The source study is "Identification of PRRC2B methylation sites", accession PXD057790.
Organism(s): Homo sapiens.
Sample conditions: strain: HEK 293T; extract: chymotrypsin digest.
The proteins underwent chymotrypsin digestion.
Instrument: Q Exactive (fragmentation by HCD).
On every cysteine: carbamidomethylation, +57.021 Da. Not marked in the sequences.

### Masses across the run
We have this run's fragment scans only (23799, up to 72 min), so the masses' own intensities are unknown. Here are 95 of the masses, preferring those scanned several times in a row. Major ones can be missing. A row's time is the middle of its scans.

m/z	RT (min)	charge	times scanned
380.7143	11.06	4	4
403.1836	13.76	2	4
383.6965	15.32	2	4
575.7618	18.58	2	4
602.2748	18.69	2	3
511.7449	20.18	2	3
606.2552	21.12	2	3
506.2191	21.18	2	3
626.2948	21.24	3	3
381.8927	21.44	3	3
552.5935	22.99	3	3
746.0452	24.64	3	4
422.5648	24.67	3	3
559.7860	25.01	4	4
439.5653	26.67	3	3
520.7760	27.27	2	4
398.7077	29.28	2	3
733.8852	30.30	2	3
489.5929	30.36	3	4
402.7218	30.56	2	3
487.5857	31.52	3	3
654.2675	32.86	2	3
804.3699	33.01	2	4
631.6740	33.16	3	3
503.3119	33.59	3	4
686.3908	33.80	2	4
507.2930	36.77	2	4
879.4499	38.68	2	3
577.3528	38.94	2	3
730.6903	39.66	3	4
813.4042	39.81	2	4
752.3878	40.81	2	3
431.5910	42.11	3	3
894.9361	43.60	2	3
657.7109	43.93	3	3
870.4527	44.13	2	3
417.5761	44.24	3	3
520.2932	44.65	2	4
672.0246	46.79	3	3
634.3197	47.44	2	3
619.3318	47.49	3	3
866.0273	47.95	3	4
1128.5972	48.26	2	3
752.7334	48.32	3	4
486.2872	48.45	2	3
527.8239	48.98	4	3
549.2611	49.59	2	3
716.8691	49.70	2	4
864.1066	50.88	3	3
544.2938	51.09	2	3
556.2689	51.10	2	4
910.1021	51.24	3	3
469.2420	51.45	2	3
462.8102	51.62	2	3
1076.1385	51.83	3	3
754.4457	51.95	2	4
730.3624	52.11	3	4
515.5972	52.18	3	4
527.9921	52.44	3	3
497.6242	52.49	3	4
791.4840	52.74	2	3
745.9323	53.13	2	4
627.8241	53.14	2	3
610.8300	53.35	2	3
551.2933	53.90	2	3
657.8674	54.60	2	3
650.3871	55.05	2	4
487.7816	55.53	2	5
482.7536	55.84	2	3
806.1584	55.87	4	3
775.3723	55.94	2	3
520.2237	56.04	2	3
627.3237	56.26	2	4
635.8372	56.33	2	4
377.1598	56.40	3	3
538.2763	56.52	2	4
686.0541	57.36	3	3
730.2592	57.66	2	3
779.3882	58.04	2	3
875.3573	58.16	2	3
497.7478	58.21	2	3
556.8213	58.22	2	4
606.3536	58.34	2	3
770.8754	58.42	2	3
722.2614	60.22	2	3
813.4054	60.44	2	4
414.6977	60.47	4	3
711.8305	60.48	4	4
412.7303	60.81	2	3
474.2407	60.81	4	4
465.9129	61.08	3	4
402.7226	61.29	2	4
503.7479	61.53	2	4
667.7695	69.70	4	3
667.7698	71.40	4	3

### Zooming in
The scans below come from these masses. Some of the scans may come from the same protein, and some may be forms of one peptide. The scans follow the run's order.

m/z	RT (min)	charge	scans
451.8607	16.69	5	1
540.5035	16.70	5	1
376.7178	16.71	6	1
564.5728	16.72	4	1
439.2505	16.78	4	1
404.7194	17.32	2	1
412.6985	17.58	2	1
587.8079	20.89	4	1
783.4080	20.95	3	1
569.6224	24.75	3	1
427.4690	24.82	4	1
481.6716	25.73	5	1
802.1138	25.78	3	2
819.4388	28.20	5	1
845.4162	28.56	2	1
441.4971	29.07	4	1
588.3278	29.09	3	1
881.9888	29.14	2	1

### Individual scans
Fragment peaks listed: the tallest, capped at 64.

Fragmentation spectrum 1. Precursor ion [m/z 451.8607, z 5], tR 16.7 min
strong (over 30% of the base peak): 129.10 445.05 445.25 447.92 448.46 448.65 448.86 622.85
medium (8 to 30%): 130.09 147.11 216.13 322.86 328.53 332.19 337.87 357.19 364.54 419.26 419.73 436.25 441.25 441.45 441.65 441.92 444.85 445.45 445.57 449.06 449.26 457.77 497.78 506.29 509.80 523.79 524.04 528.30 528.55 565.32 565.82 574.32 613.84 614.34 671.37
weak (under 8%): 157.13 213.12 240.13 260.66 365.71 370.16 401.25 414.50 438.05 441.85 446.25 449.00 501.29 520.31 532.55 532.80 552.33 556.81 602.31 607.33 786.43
ID: KEESKKALPPEKKQNTGSKK
Conf.: fairly confident, 90%
Peak assignments:
448.46 parent-NH3^5
129.10 y1-H2O
448.65 parent-NH3^5 isotope
448.86 parent-NH3^5 2nd isotope
622.85 y11++
447.92 y12+++
449.26 b8-NH3++
419.26 y4
457.77 b8++
449.06 parent-NH3^5 3rd isotope
671.37 y12++
509.80 y9++
147.11 y1
614.34 y11-NH3++
574.32 y10++
130.09 y1-NH3
565.82 y10-H2O++ isotope
613.84 y11-H2O++
337.87 b9+++
565.32 y10-H2O++
497.78 b9-NH3++
357.19 b6-NH3++
506.29 b9++
365.71 b6++
602.31 b5
401.25 y4-H2O
520.31 y5
240.13 b2-H2O
370.16 b3-NH3
501.29 y9-NH3++
260.66 y5++

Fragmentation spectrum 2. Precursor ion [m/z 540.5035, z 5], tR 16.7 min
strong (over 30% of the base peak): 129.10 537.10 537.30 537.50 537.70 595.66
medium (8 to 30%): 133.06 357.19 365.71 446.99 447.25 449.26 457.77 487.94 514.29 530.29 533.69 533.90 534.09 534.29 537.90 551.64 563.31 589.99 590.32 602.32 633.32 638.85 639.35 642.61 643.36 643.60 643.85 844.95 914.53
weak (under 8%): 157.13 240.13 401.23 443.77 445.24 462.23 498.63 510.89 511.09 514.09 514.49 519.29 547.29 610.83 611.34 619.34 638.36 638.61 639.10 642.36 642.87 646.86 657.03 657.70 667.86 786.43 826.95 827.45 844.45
Against scan 1, the neutral mass is about 443.21 Da heavier. The peaks in common include that scan's b5, b6++ and b8++. Shifted by that mass, divided by the ion's charge: scan 1's y11++ to 844.45 (y15++ here), y12+++ to 595.66 (y16+++ here).
ID: KEESKKALPPEKKQNTGSKKSNKN
Conf.: fairly confident, 90%
Peak assignments:
537.30 parent-NH3^5 isotope
537.50 parent-NH3^5 2nd isotope
537.10 parent-NH3^5
595.66 y16+++
537.70 parent-NH3^5 3rd isotope
457.77 b8++
563.31 y15+++
133.06 y1
487.94 y13+++
449.26 b8-NH3++
357.19 b6-NH3++
602.32 b5
365.71 b6++
844.95 y15++ isotope
914.53 b8
611.34 b11-NH3++ isotope
610.83 b11-NH3++
619.34 b11++
657.03 y18+++
445.24 y12+++
844.45 y15++
462.23 y4
401.23 b7++
240.13 b2-H2O
498.63 b13+++

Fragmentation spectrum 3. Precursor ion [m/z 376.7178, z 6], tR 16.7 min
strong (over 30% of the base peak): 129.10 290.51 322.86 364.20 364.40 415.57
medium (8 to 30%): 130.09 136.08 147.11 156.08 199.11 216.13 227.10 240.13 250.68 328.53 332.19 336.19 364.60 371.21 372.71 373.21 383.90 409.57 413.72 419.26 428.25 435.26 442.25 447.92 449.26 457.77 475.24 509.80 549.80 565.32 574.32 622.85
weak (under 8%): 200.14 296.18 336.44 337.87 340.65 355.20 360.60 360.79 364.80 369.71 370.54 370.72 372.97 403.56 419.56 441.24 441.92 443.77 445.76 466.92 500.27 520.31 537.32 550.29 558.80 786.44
The same neutral mass as scan 1, in a different charge state and at about the same time. The peaks in common include scan 1's b9+++, y1, y4, y5, y9++, y10++, y11++ and y12+++.
ID: KEESKKALPPEKKQNTGSKK
Conf.: fairly confident, 90%
Peak assignments:
129.10 y1-H2O
415.57 y11+++
457.77 b8++
449.26 b8-NH3++
147.11 y1
447.92 y12+++
130.09 y1-NH3
574.32 y10++
622.85 y11++
509.80 y9++
240.13 b2-H2O
565.32 y10-H2O++
419.26 y4
337.87 b9+++
520.31 y5
355.20 int(PEK)
445.76 y8++

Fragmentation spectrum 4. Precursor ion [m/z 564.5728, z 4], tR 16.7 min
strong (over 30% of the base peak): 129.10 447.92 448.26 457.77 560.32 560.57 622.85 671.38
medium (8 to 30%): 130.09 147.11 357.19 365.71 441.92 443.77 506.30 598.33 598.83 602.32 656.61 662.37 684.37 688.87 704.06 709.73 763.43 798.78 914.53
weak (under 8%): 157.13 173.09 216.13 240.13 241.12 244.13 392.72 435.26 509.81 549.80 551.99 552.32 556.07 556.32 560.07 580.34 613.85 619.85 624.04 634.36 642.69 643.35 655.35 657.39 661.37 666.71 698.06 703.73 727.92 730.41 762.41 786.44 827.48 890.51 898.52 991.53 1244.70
Same neutral mass as scan 3, in a different charge state and at about the same time. The peaks in common include that scan's b8++, y1, y9++, y11++ and y12+++.
ID: KEESKKALPPEKKQNTGSKK
Conf.: confident, 99%
Peak assignments:
671.38 y12++
129.10 y1-H2O
560.57 parent-NH3++++ isotope
457.77 b8++
560.32 parent-NH3++++
448.26 y12+++ isotope
622.85 y11++
447.92 y12+++
704.06 b19+++ isotope
709.73 y19+++
914.53 b8
147.11 y1
763.43 y14++
506.30 b9++
662.37 y12-H2O++
602.32 b5
365.71 b6++
357.19 b6-NH3++
130.09 y1-NH3
703.73 b19+++
509.81 y9++
890.51 y8
560.07 parent-H2O++++
762.41 y7
727.92 y13++
666.71 y18+++
241.12 b2-NH3
392.72 b7-NH3++
634.36 y6
827.48 y15++
240.13 b2-H2O
613.85 y11-H2O++
1244.70 y11
216.13 int(SK)
551.99 y15+++
730.41 b6

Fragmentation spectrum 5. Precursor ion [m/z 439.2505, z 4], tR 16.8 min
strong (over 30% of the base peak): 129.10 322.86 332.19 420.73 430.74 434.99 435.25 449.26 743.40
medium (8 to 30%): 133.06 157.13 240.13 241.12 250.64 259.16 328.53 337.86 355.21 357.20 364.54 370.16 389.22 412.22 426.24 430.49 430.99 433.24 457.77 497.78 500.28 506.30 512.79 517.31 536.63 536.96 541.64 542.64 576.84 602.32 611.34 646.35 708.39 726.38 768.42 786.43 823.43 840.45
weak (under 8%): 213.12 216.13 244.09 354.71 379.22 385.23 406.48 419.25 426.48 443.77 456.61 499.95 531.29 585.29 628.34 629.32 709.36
Relative to scan 4, the neutral mass is about 501.29 Da lighter. Shared peaks include scan 4's b5, b8++ and b9++. Moved by the same mass, divided by the ion's charge: that scan's y8 to 389.22 (y3 here), y9++ to 259.16 (y4++ here), y11 to 743.40 (y6 here), y12++ to 420.73 (y7++ here), y14++ to 512.79 (y9++ here).
ID: KEESKKALPPEKKQN
Conf.: confident, 99%
Peak assignments:
434.99 parent-NH3++++
435.25 parent-NH3++++ isotope
420.73 y7++
743.40 y6
449.26 b8-NH3++
457.77 b8++
412.22 y7-NH3++
133.06 y1
517.31 y4
726.38 y6-NH3
337.86 b9+++
497.78 b9-NH3++
840.45 y7
240.13 b2-H2O
602.32 b5
357.20 b6-NH3++
646.35 y5
389.22 y3
542.64 y14+++
241.12 b2-NH3
512.79 y9++
259.16 y4++
506.30 b9++
823.43 y7-NH3
576.84 y10++
370.16 b3-NH3
500.28 y4-NH3
250.64 y4-NH3++
585.29 b5-NH3
628.34 y5-H2O
216.13 int(SK)
244.09 y2-NH3
629.32 y5-NH3
456.61 y12+++

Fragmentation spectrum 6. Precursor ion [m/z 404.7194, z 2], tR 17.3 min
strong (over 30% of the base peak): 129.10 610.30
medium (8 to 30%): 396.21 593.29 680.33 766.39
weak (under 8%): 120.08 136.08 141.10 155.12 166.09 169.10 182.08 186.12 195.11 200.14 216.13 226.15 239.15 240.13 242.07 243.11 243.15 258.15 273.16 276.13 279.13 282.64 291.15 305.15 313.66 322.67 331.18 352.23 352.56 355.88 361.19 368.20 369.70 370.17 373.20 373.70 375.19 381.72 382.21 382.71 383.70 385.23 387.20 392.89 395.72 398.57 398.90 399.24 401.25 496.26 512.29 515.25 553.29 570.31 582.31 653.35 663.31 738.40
ID: KSGKNQF
Conf.: fairly confident, 90%
Peak assignments:
680.33 y6
396.21 parent-NH3++
663.31 y6-NH3
120.08 imm F
166.09 y1
273.16 b3
276.13 y2-H2O
313.66 b6-NH3++
258.15 b5++
401.25 b4
395.72 parent-H2O++
216.13 b2

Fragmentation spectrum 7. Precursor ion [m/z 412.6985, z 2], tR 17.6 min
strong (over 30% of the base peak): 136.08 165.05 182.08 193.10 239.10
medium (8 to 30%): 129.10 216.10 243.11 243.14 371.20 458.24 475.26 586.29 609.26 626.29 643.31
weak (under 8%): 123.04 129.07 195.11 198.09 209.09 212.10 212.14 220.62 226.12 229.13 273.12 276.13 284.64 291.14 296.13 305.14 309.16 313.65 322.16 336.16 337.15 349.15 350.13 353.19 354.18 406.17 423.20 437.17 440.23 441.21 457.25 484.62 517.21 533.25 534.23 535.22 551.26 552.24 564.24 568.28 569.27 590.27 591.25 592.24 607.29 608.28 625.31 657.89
ID: KNQSQGY
Conf.: confident, 99%
Peak assignments:
136.08 imm Y
182.08 y1
239.10 y2
626.29 b6-NH3
643.31 b6
371.20 b3
216.10 int(QS)
243.11 int(NQ)
586.29 b5
243.14 b2
458.24 b4
354.18 b3-NH3
569.27 b5-NH3
440.23 b4-H2O
625.31 b6-H2O
349.15 y3-H2O
353.19 b3-H2O
568.28 b5-H2O
441.21 b4-NH3
226.12 b2-NH3
437.17 y4-NH3
322.16 b6++
220.62 b4-H2O++
350.13 y3-NH3
198.09 int(QS-H2O)
313.65 b6-NH3++
284.64 b5-H2O++
273.12 int(SQG)
564.24 y5-H2O

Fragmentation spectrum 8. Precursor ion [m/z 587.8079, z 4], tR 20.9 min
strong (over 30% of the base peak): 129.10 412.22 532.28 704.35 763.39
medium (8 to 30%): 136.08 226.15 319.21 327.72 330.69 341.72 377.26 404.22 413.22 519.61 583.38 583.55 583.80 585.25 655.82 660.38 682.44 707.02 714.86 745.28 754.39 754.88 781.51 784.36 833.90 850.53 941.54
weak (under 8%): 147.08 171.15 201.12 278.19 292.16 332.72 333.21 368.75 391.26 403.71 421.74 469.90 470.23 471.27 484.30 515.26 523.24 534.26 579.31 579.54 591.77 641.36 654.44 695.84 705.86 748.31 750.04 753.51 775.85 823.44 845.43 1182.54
ID: QRKAVVVCPKDEDYKQRTQ
Conf.: confident, 99%
Peak assignments:
412.22 y6++
532.28 y4
704.35 y11++
763.39 b13++
784.36 y12++
754.88 b13-NH3++
583.80 parent-NH3++++ isotope
682.44 b6
136.08 imm Y
781.51 b7
585.25 int(PKDED)
583.55 parent-NH3++++
833.90 y13++
330.69 y5++
660.38 y5
404.22 y3
226.15 int(PK)
341.72 b6++
754.39 b13-H2O++
655.82 y10++
941.54 b8
523.24 y12+++
403.71 y6-NH3++
695.84 y11-NH3++
470.23 y11+++ isotope
775.85 y12-NH3++
823.44 y6
147.08 y1
333.21 b6-NH3++
641.36 b11++
1182.54 y9
534.26 y8++
469.90 y11+++
332.72 b6-H2O++
515.26 y4-NH3
391.26 b7++
753.51 a7
748.31 int(PKDEDY)
591.77 y9++
654.44 a6
471.27 b8++
484.30 b4

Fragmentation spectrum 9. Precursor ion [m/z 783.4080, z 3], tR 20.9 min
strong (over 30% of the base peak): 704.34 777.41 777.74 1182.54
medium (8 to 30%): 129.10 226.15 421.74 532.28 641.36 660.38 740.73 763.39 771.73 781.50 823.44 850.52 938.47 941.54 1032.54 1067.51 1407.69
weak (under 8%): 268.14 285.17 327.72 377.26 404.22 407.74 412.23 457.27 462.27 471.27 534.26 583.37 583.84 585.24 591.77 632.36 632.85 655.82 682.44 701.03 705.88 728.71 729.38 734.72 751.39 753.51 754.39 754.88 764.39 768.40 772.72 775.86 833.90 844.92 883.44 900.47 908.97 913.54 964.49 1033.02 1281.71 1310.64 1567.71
The same neutral mass as scan 8, in a different charge state and at about the same time. The peaks in common include scan 8's y6, y6++, y8++, y9, y9++, y10++, y11++ and y13++.
ID: QRKAVVVCPKDEDYKQRTQ
Conf.: fairly confident, 95%
Peak assignments:
777.74 parent-NH3+++
777.41 parent-H2O+++
704.34 y11++
1182.54 y9
823.44 y6
1407.69 y11
763.39 b13++
226.15 int(PK)
1067.51 y8
781.50 b7
641.36 b11++
532.28 y4
941.54 b8
938.47 y7
1032.54 y17++
660.38 y5
740.73 y18+++
754.88 b13-NH3++
705.88 b12++
583.84 b10++
682.44 b6
404.22 y3
908.97 b15++
471.27 b8++
583.37 b5
591.77 y9++
632.36 b11-H2O++
754.39 b13-H2O++
285.17 b2
268.14 b2-NH3
913.54 a8
1310.64 y10
1281.71 b11
632.85 b11-NH3++
1567.71 y12
844.92 b14++
534.26 y8++
964.49 b16-NH3++
883.44 y14++
412.23 y6++
833.90 y13++
753.51 a7
462.27 b8-H2O++
655.82 y10++

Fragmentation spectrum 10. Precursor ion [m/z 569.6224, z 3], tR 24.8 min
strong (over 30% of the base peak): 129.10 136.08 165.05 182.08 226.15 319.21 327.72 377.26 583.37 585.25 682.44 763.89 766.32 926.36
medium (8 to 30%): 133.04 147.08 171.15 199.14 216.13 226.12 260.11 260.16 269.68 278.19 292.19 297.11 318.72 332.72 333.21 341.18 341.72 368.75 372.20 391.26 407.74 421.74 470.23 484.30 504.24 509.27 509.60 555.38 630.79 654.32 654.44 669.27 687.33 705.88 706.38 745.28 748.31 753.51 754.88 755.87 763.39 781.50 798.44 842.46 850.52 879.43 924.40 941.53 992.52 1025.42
Relative to scan 9, this peptide measures about 641.36 Da lighter. The peaks in common include that scan's b5, b6, b7, b8, b12++ and b13++. Shifted by that mass: scan 9's y6 to 182.08 (y1 here), y7 to 297.11 (y2 here), y10 to 669.27 (y5 here), y11 to 766.32 (y6 here), y12 to 926.36 (y7 here).
ID: QRKAVVVCPKDEDY
Conf.: confident, 99%
Peak assignments:
766.32 y6
182.08 y1
136.08 imm Y
583.37 b5
926.36 y7
682.44 b6
585.25 int(PKDED)
763.89 b13++ isotope
226.15 int(PK)
763.39 b13++
781.50 b7
341.72 b6++
754.88 b13-NH3++
333.21 b6-NH3++
171.15 int(VV-CO)
297.11 y2
1025.42 y8
669.27 y5
332.72 b6-H2O++
654.44 a6
706.38 b12++ isotope
555.38 a5
470.23 int(PKDE)
260.11 int(VC)
292.19 b5++
748.31 y6-H2O
133.04 imm C(cam)
705.88 b12++
341.18 int(PKD)
199.14 int(VV)
484.30 b4
391.26 b7++
941.53 b8
753.51 a7

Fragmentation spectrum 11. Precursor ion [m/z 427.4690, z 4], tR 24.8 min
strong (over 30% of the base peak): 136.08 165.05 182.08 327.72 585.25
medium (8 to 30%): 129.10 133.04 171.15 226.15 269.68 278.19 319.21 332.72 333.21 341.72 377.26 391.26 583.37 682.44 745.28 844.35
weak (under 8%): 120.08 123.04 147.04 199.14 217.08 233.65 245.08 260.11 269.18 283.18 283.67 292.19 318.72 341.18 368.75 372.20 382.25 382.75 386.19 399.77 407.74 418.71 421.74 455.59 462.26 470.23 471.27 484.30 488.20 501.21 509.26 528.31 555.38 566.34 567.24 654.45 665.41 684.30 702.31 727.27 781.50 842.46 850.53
Same neutral mass as scan 10, at another charge and at about the same time. Shared peaks include that scan's b4, b5, b5++, b6, b6++, b7, b7++ and y1.
ID: QRKAVVVCPKDEDY
Conf.: fairly confident, 90%
Peak assignments:
136.08 imm Y
182.08 y1
585.25 int(PKDED)
583.37 b5
341.72 b6++
226.15 int(PK)
682.44 b6
133.04 imm C(cam)
333.21 b6-NH3++
171.15 int(VV-CO)
332.72 b6-H2O++
391.26 b7++
341.18 int(PKD)
382.25 b7-H2O++
292.19 b5++
509.26 b13+++
382.75 b7-NH3++
471.27 b8++
199.14 int(VV)
484.30 b4
781.50 b7
283.67 b5-NH3++
488.20 int(KDED)
283.18 b5-H2O++
566.34 b5-NH3
462.26 b8-H2O++
501.21 int(CPKD)
217.08 int(DE-CO)
245.08 int(DE)
665.41 b6-NH3
260.11 int(VC)
233.65 b4-H2O++
386.19 int(CPK)

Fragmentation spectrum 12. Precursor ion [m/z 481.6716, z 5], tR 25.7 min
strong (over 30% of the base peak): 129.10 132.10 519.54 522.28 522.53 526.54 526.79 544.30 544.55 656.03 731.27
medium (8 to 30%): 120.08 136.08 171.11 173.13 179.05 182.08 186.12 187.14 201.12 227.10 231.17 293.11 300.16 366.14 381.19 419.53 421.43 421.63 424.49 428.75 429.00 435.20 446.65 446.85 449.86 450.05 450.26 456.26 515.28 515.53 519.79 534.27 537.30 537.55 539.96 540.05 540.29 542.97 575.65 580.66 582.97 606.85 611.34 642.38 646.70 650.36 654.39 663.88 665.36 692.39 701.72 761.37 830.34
ID: KQRTQKKAEVEGKDLPEHAVL
Conf.: fairly confident, 90%
Peak assignments:
656.03 b17+++
132.10 y1
231.17 y2
542.97 b14+++
663.88 b11++
665.36 y6
701.72 b18+++
692.39 b12++
580.66 b15+++
120.08 b2-H2O++

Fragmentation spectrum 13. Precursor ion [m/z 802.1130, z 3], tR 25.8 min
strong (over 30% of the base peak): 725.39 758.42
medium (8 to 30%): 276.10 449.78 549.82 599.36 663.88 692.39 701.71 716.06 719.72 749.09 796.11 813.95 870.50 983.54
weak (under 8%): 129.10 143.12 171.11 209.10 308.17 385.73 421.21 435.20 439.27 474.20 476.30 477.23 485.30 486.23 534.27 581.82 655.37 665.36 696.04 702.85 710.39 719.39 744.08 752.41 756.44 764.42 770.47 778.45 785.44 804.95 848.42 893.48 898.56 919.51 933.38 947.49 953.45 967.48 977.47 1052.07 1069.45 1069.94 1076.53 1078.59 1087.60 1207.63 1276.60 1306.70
Same neutral mass as scan 12, in a different charge state and at about the same time. The peaks in common include scan 12's b11++, b12++ and y6.
ID: KQRTQKKAEVEGKDLPEHAVL
Conf.: confident, 99%
Peak assignments:
599.36 b10++
663.88 b11++
692.39 b12++
870.50 b15++
813.95 b14++
549.82 b9++
983.54 b17++
449.78 b7++
796.11 parent-H2O+++
485.30 b8++
665.36 y6
756.44 b13++
1078.59 y10
778.45 y7
439.27 y4
1052.07 b18++
1207.63 y11
770.47 b6
534.27 int(PEHAV)
893.48 y8
1087.60 b19++
1306.70 y12
804.95 b14-H2O++
655.37 b11-NH3++
476.30 b8-H2O++
898.56 b7
308.17 int(HAV)
435.20 int(PEHA)
385.73 b6++

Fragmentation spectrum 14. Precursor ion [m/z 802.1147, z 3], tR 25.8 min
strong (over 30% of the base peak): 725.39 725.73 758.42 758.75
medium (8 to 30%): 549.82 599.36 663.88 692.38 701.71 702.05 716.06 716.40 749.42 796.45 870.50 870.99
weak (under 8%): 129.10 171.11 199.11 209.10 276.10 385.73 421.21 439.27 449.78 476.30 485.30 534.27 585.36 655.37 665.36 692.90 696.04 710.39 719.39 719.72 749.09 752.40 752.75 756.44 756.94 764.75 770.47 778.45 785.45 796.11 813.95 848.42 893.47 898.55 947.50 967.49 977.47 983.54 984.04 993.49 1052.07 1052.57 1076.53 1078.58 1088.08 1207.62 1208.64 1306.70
The same neutral mass as scan 12, at another charge and at about the same time. The peaks in common include that scan's b11++, b12++ and y6.
ID: KQRTQKKAEVEGKDLPEHAVL
Conf.: confident, 99%
Peak assignments:
599.36 b10++
663.88 b11++
692.38 b12++
796.45 parent-NH3+++
870.99 b15++ isotope
870.50 b15++
549.82 b9++
984.04 b17++ isotope
665.36 y6
813.95 b14++
449.78 b7++
485.30 b8++
983.54 b17++
756.94 b13++ isotope
1052.57 b18++ isotope
756.44 b13++
1078.58 y10
770.47 b6
439.27 y4
796.11 parent-H2O+++
778.45 y7
534.27 int(PEHAV)
1207.62 y11
476.30 b8-H2O++
1052.07 b18++
385.73 b6++
1306.70 y12
898.55 b7
893.47 y8
655.37 b11-NH3++

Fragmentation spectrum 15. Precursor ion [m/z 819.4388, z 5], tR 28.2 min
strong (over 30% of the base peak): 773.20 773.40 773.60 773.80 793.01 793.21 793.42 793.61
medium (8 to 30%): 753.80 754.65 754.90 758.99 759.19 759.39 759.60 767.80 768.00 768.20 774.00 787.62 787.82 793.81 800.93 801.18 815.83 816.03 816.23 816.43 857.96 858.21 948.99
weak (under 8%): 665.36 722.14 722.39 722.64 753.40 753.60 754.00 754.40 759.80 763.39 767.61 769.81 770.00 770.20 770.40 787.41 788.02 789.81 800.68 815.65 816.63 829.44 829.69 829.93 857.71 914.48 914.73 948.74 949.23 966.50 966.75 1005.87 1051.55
ID: QRKAVVVCPKDEDYKQRTQKKAEVEGKDLPEHAVL selected as M+1
Conf.: tentative, 50%
Peak assignments:
816.23 parent-NH3^5 2nd isotope
816.03 parent-NH3^5 isotope
815.83 parent-NH3^5
816.43 parent-NH3^5 3rd isotope
754.90 b13-H2O++ isotope
763.39 b13++
754.40 b13-H2O++
665.36 y6

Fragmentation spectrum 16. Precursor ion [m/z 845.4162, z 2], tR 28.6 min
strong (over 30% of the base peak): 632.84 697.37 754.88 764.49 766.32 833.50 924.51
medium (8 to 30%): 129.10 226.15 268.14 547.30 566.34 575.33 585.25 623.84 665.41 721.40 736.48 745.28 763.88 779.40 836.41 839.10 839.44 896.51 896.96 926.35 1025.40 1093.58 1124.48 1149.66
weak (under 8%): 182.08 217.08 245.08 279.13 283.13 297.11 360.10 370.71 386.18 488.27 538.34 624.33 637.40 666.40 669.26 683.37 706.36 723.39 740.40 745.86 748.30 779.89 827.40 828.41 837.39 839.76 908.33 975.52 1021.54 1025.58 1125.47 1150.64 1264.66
Against scan 10, this peptide measures about 17.03 Da lighter. The peaks in common include scan 10's y1, y2, y6 and y7. Shifted by that mass, divided by the ion's charge: scan 10's b5 to 566.34, b6 to 665.41, b8 to 924.51, b12++ to 697.37, b13++ to 754.88.
ID: [Gln->pyro-Glu]-QRKAVVVCPKDEDY
Conf.: confident, 99%
Peak assignments:
754.88 b13++
766.32 y6
632.84 b11++
697.37 b12++
924.51 b8
836.41 parent-H2O++
926.35 y7
226.15 int(PK)
665.41 b6
623.84 b11-H2O++
575.33 b10++
566.34 b5
268.14 b2
1149.66 b10
1124.48 y9
896.51 a8
245.08 int(DE)
217.08 int(DE-CO)
624.33 b11-NH3++
182.08 y1
297.11 y2
360.10 int(DED)

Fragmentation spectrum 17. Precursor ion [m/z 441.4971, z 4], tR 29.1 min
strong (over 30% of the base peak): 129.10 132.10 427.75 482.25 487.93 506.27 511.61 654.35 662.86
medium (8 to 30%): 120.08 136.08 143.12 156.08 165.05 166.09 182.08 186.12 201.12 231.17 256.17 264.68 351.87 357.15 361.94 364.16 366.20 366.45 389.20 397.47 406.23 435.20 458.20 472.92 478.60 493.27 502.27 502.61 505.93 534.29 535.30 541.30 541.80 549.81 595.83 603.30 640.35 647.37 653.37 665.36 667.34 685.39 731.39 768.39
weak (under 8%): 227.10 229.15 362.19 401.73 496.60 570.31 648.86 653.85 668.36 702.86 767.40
Compared with scan 13, this peptide measures about 641.36 Da lighter. Shared peaks include that scan's y6. Shifted by that mass, divided by the ion's charge: scan 13's b7++ to 129.10 (b2++ here), b14++ to 493.27 (b9++ here), b15++ to 549.81 (b10++ here), b17++ to 662.86 (b12++ here), b18++ to 731.39 (b13++ here).
ID: KKAEVEGKDLPEHAVL
Conf.: confident, 99%
Peak assignments:
487.93 b13+++
662.86 b12++
132.10 y1
129.10 b2++
654.35 b12-NH3++
511.61 b14+++
435.20 int(PEHA)
665.36 y6
231.17 y2
541.80 b10-NH3++ isotope
685.39 b6
541.30 b10-NH3++
549.81 b10++
364.16 int(PEH)
493.27 b9++
731.39 b13++
186.12 int(GK)
227.10 int(PE)
653.85 y12++
668.36 b6-NH3

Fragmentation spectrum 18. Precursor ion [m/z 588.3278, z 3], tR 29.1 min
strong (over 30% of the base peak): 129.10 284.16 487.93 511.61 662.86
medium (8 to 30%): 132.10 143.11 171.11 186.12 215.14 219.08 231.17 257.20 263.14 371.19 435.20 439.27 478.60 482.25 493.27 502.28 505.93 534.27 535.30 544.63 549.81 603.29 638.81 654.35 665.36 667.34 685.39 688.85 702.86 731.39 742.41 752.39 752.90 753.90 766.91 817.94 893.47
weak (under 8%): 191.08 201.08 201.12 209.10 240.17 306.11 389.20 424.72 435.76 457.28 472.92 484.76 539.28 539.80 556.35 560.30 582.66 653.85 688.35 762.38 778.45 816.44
Same neutral mass as scan 17, in a different charge state and at about the same time. Recurring here: that scan's b6, b9++, b10++, b12++, b13++, y2, y6 and y12++.
ID: KKAEVEGKDLPEHAVL
Conf.: confident, 99%
Peak assignments:
662.86 b12++
665.36 y6
766.91 b14++
731.39 b13++
231.17 y2
685.39 b6
502.28 y9-H2O++
534.27 int(PEHAV)
654.35 b12-NH3++
549.81 b10++
493.27 b9++
753.90 y14++
435.20 int(PEHA)
817.94 y15++
742.41 b7
257.20 b2
439.27 y4
893.47 y8
435.76 b8++
778.45 y7
582.66 parent-NH3+++
556.35 b5
653.85 y12++
816.44 b15++
484.76 b9-NH3++
539.80 y10++
457.28 b4
240.17 b2-NH3

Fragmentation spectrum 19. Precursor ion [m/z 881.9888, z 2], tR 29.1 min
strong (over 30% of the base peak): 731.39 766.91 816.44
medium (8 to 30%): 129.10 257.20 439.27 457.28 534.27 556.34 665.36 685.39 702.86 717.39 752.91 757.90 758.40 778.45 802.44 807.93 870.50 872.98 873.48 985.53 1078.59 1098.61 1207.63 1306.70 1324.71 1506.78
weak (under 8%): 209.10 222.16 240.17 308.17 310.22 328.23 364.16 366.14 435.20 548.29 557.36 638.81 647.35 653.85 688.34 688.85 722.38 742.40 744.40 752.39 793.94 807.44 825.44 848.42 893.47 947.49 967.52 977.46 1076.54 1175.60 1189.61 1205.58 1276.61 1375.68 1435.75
The same neutral mass as scan 18, in a different charge state and at about the same time. Recurring here: that scan's b13++, b14++, b15++, y4, y6, y7, y8 and y12++.
ID: KKAEVEGKDLPEHAVL
Conf.: confident, 99%
Peak assignments:
816.44 b15++
766.91 b14++
731.39 b13++
1098.61 b10
665.36 y6
685.39 b6
556.34 b5
873.48 parent-H2O++ isotope
439.27 y4
778.45 y7
985.53 b9
257.20 b2
1078.59 y10
1506.78 y14
872.98 parent-H2O++
1324.71 b12
1207.63 y11
534.27 int(PEHAV)
758.40 b14-NH3++
457.28 b4
1306.70 y12
807.93 b15-NH3++
870.50 b8
757.90 b14-H2O++
209.10 int(HA)
328.23 b3
807.44 b15-H2O++
1435.75 y13
893.47 y8
435.20 int(PEHA)
647.35 y6-H2O
967.52 b9-H2O
308.17 int(HAV)
364.16 int(PEH)
722.38 b13-H2O++
310.22 b3-H2O
742.40 b7
240.17 b2-NH3
653.85 y12++
1189.61 y11-H2O

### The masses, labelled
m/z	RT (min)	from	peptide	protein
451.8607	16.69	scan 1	KEESKKALPPEKKQNTGSKK	HNRNPU
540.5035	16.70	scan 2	KEESKKALPPEKKQNTGSKKSNKN	HNRNPU
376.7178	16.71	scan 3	KEESKKALPPEKKQNTGSKK	HNRNPU
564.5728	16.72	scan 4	KEESKKALPPEKKQNTGSKK	HNRNPU
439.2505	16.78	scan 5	KEESKKALPPEKKQN	HNRNPU
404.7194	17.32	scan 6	KSGKNQF	HNRNPU
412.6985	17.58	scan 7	KNQSQGY	HNRNPU
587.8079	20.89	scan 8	QRKAVVVCPKDEDYKQRTQ	HNRNPU
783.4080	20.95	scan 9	QRKAVVVCPKDEDYKQRTQ	HNRNPU
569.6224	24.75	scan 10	QRKAVVVCPKDEDY	HNRNPU
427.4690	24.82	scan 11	QRKAVVVCPKDEDY	HNRNPU
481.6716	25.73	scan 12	KQRTQKKAEVEGKDLPEHAVL	HNRNPU
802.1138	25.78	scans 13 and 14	KQRTQKKAEVEGKDLPEHAVL	HNRNPU
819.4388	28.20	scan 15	QRKAVVVCPKDEDYKQRTQKKAEVEGKDLPEHAVL selected as M+1 (uncertain)	HNRNPU, if the peptide is right
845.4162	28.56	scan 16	[Gln->pyro-Glu]-QRKAVVVCPKDEDY	HNRNPU
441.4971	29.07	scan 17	KKAEVEGKDLPEHAVL	HNRNPU
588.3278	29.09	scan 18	KKAEVEGKDLPEHAVL	HNRNPU
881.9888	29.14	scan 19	KKAEVEGKDLPEHAVL	HNRNPU

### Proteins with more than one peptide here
- Scans 1, 2, 3, 4, 5, 6, 7, 8, 9, 10, 11, 12, 13, 14, 16, 17, 18 and 19: 9 peptides of Heterogeneous nuclear ribonucleoprotein U (HNRNPU, Q00839). These scans cover residues 600-634, 670-700 and 796-802 of its 825 residues. Scan 15 may belong here too.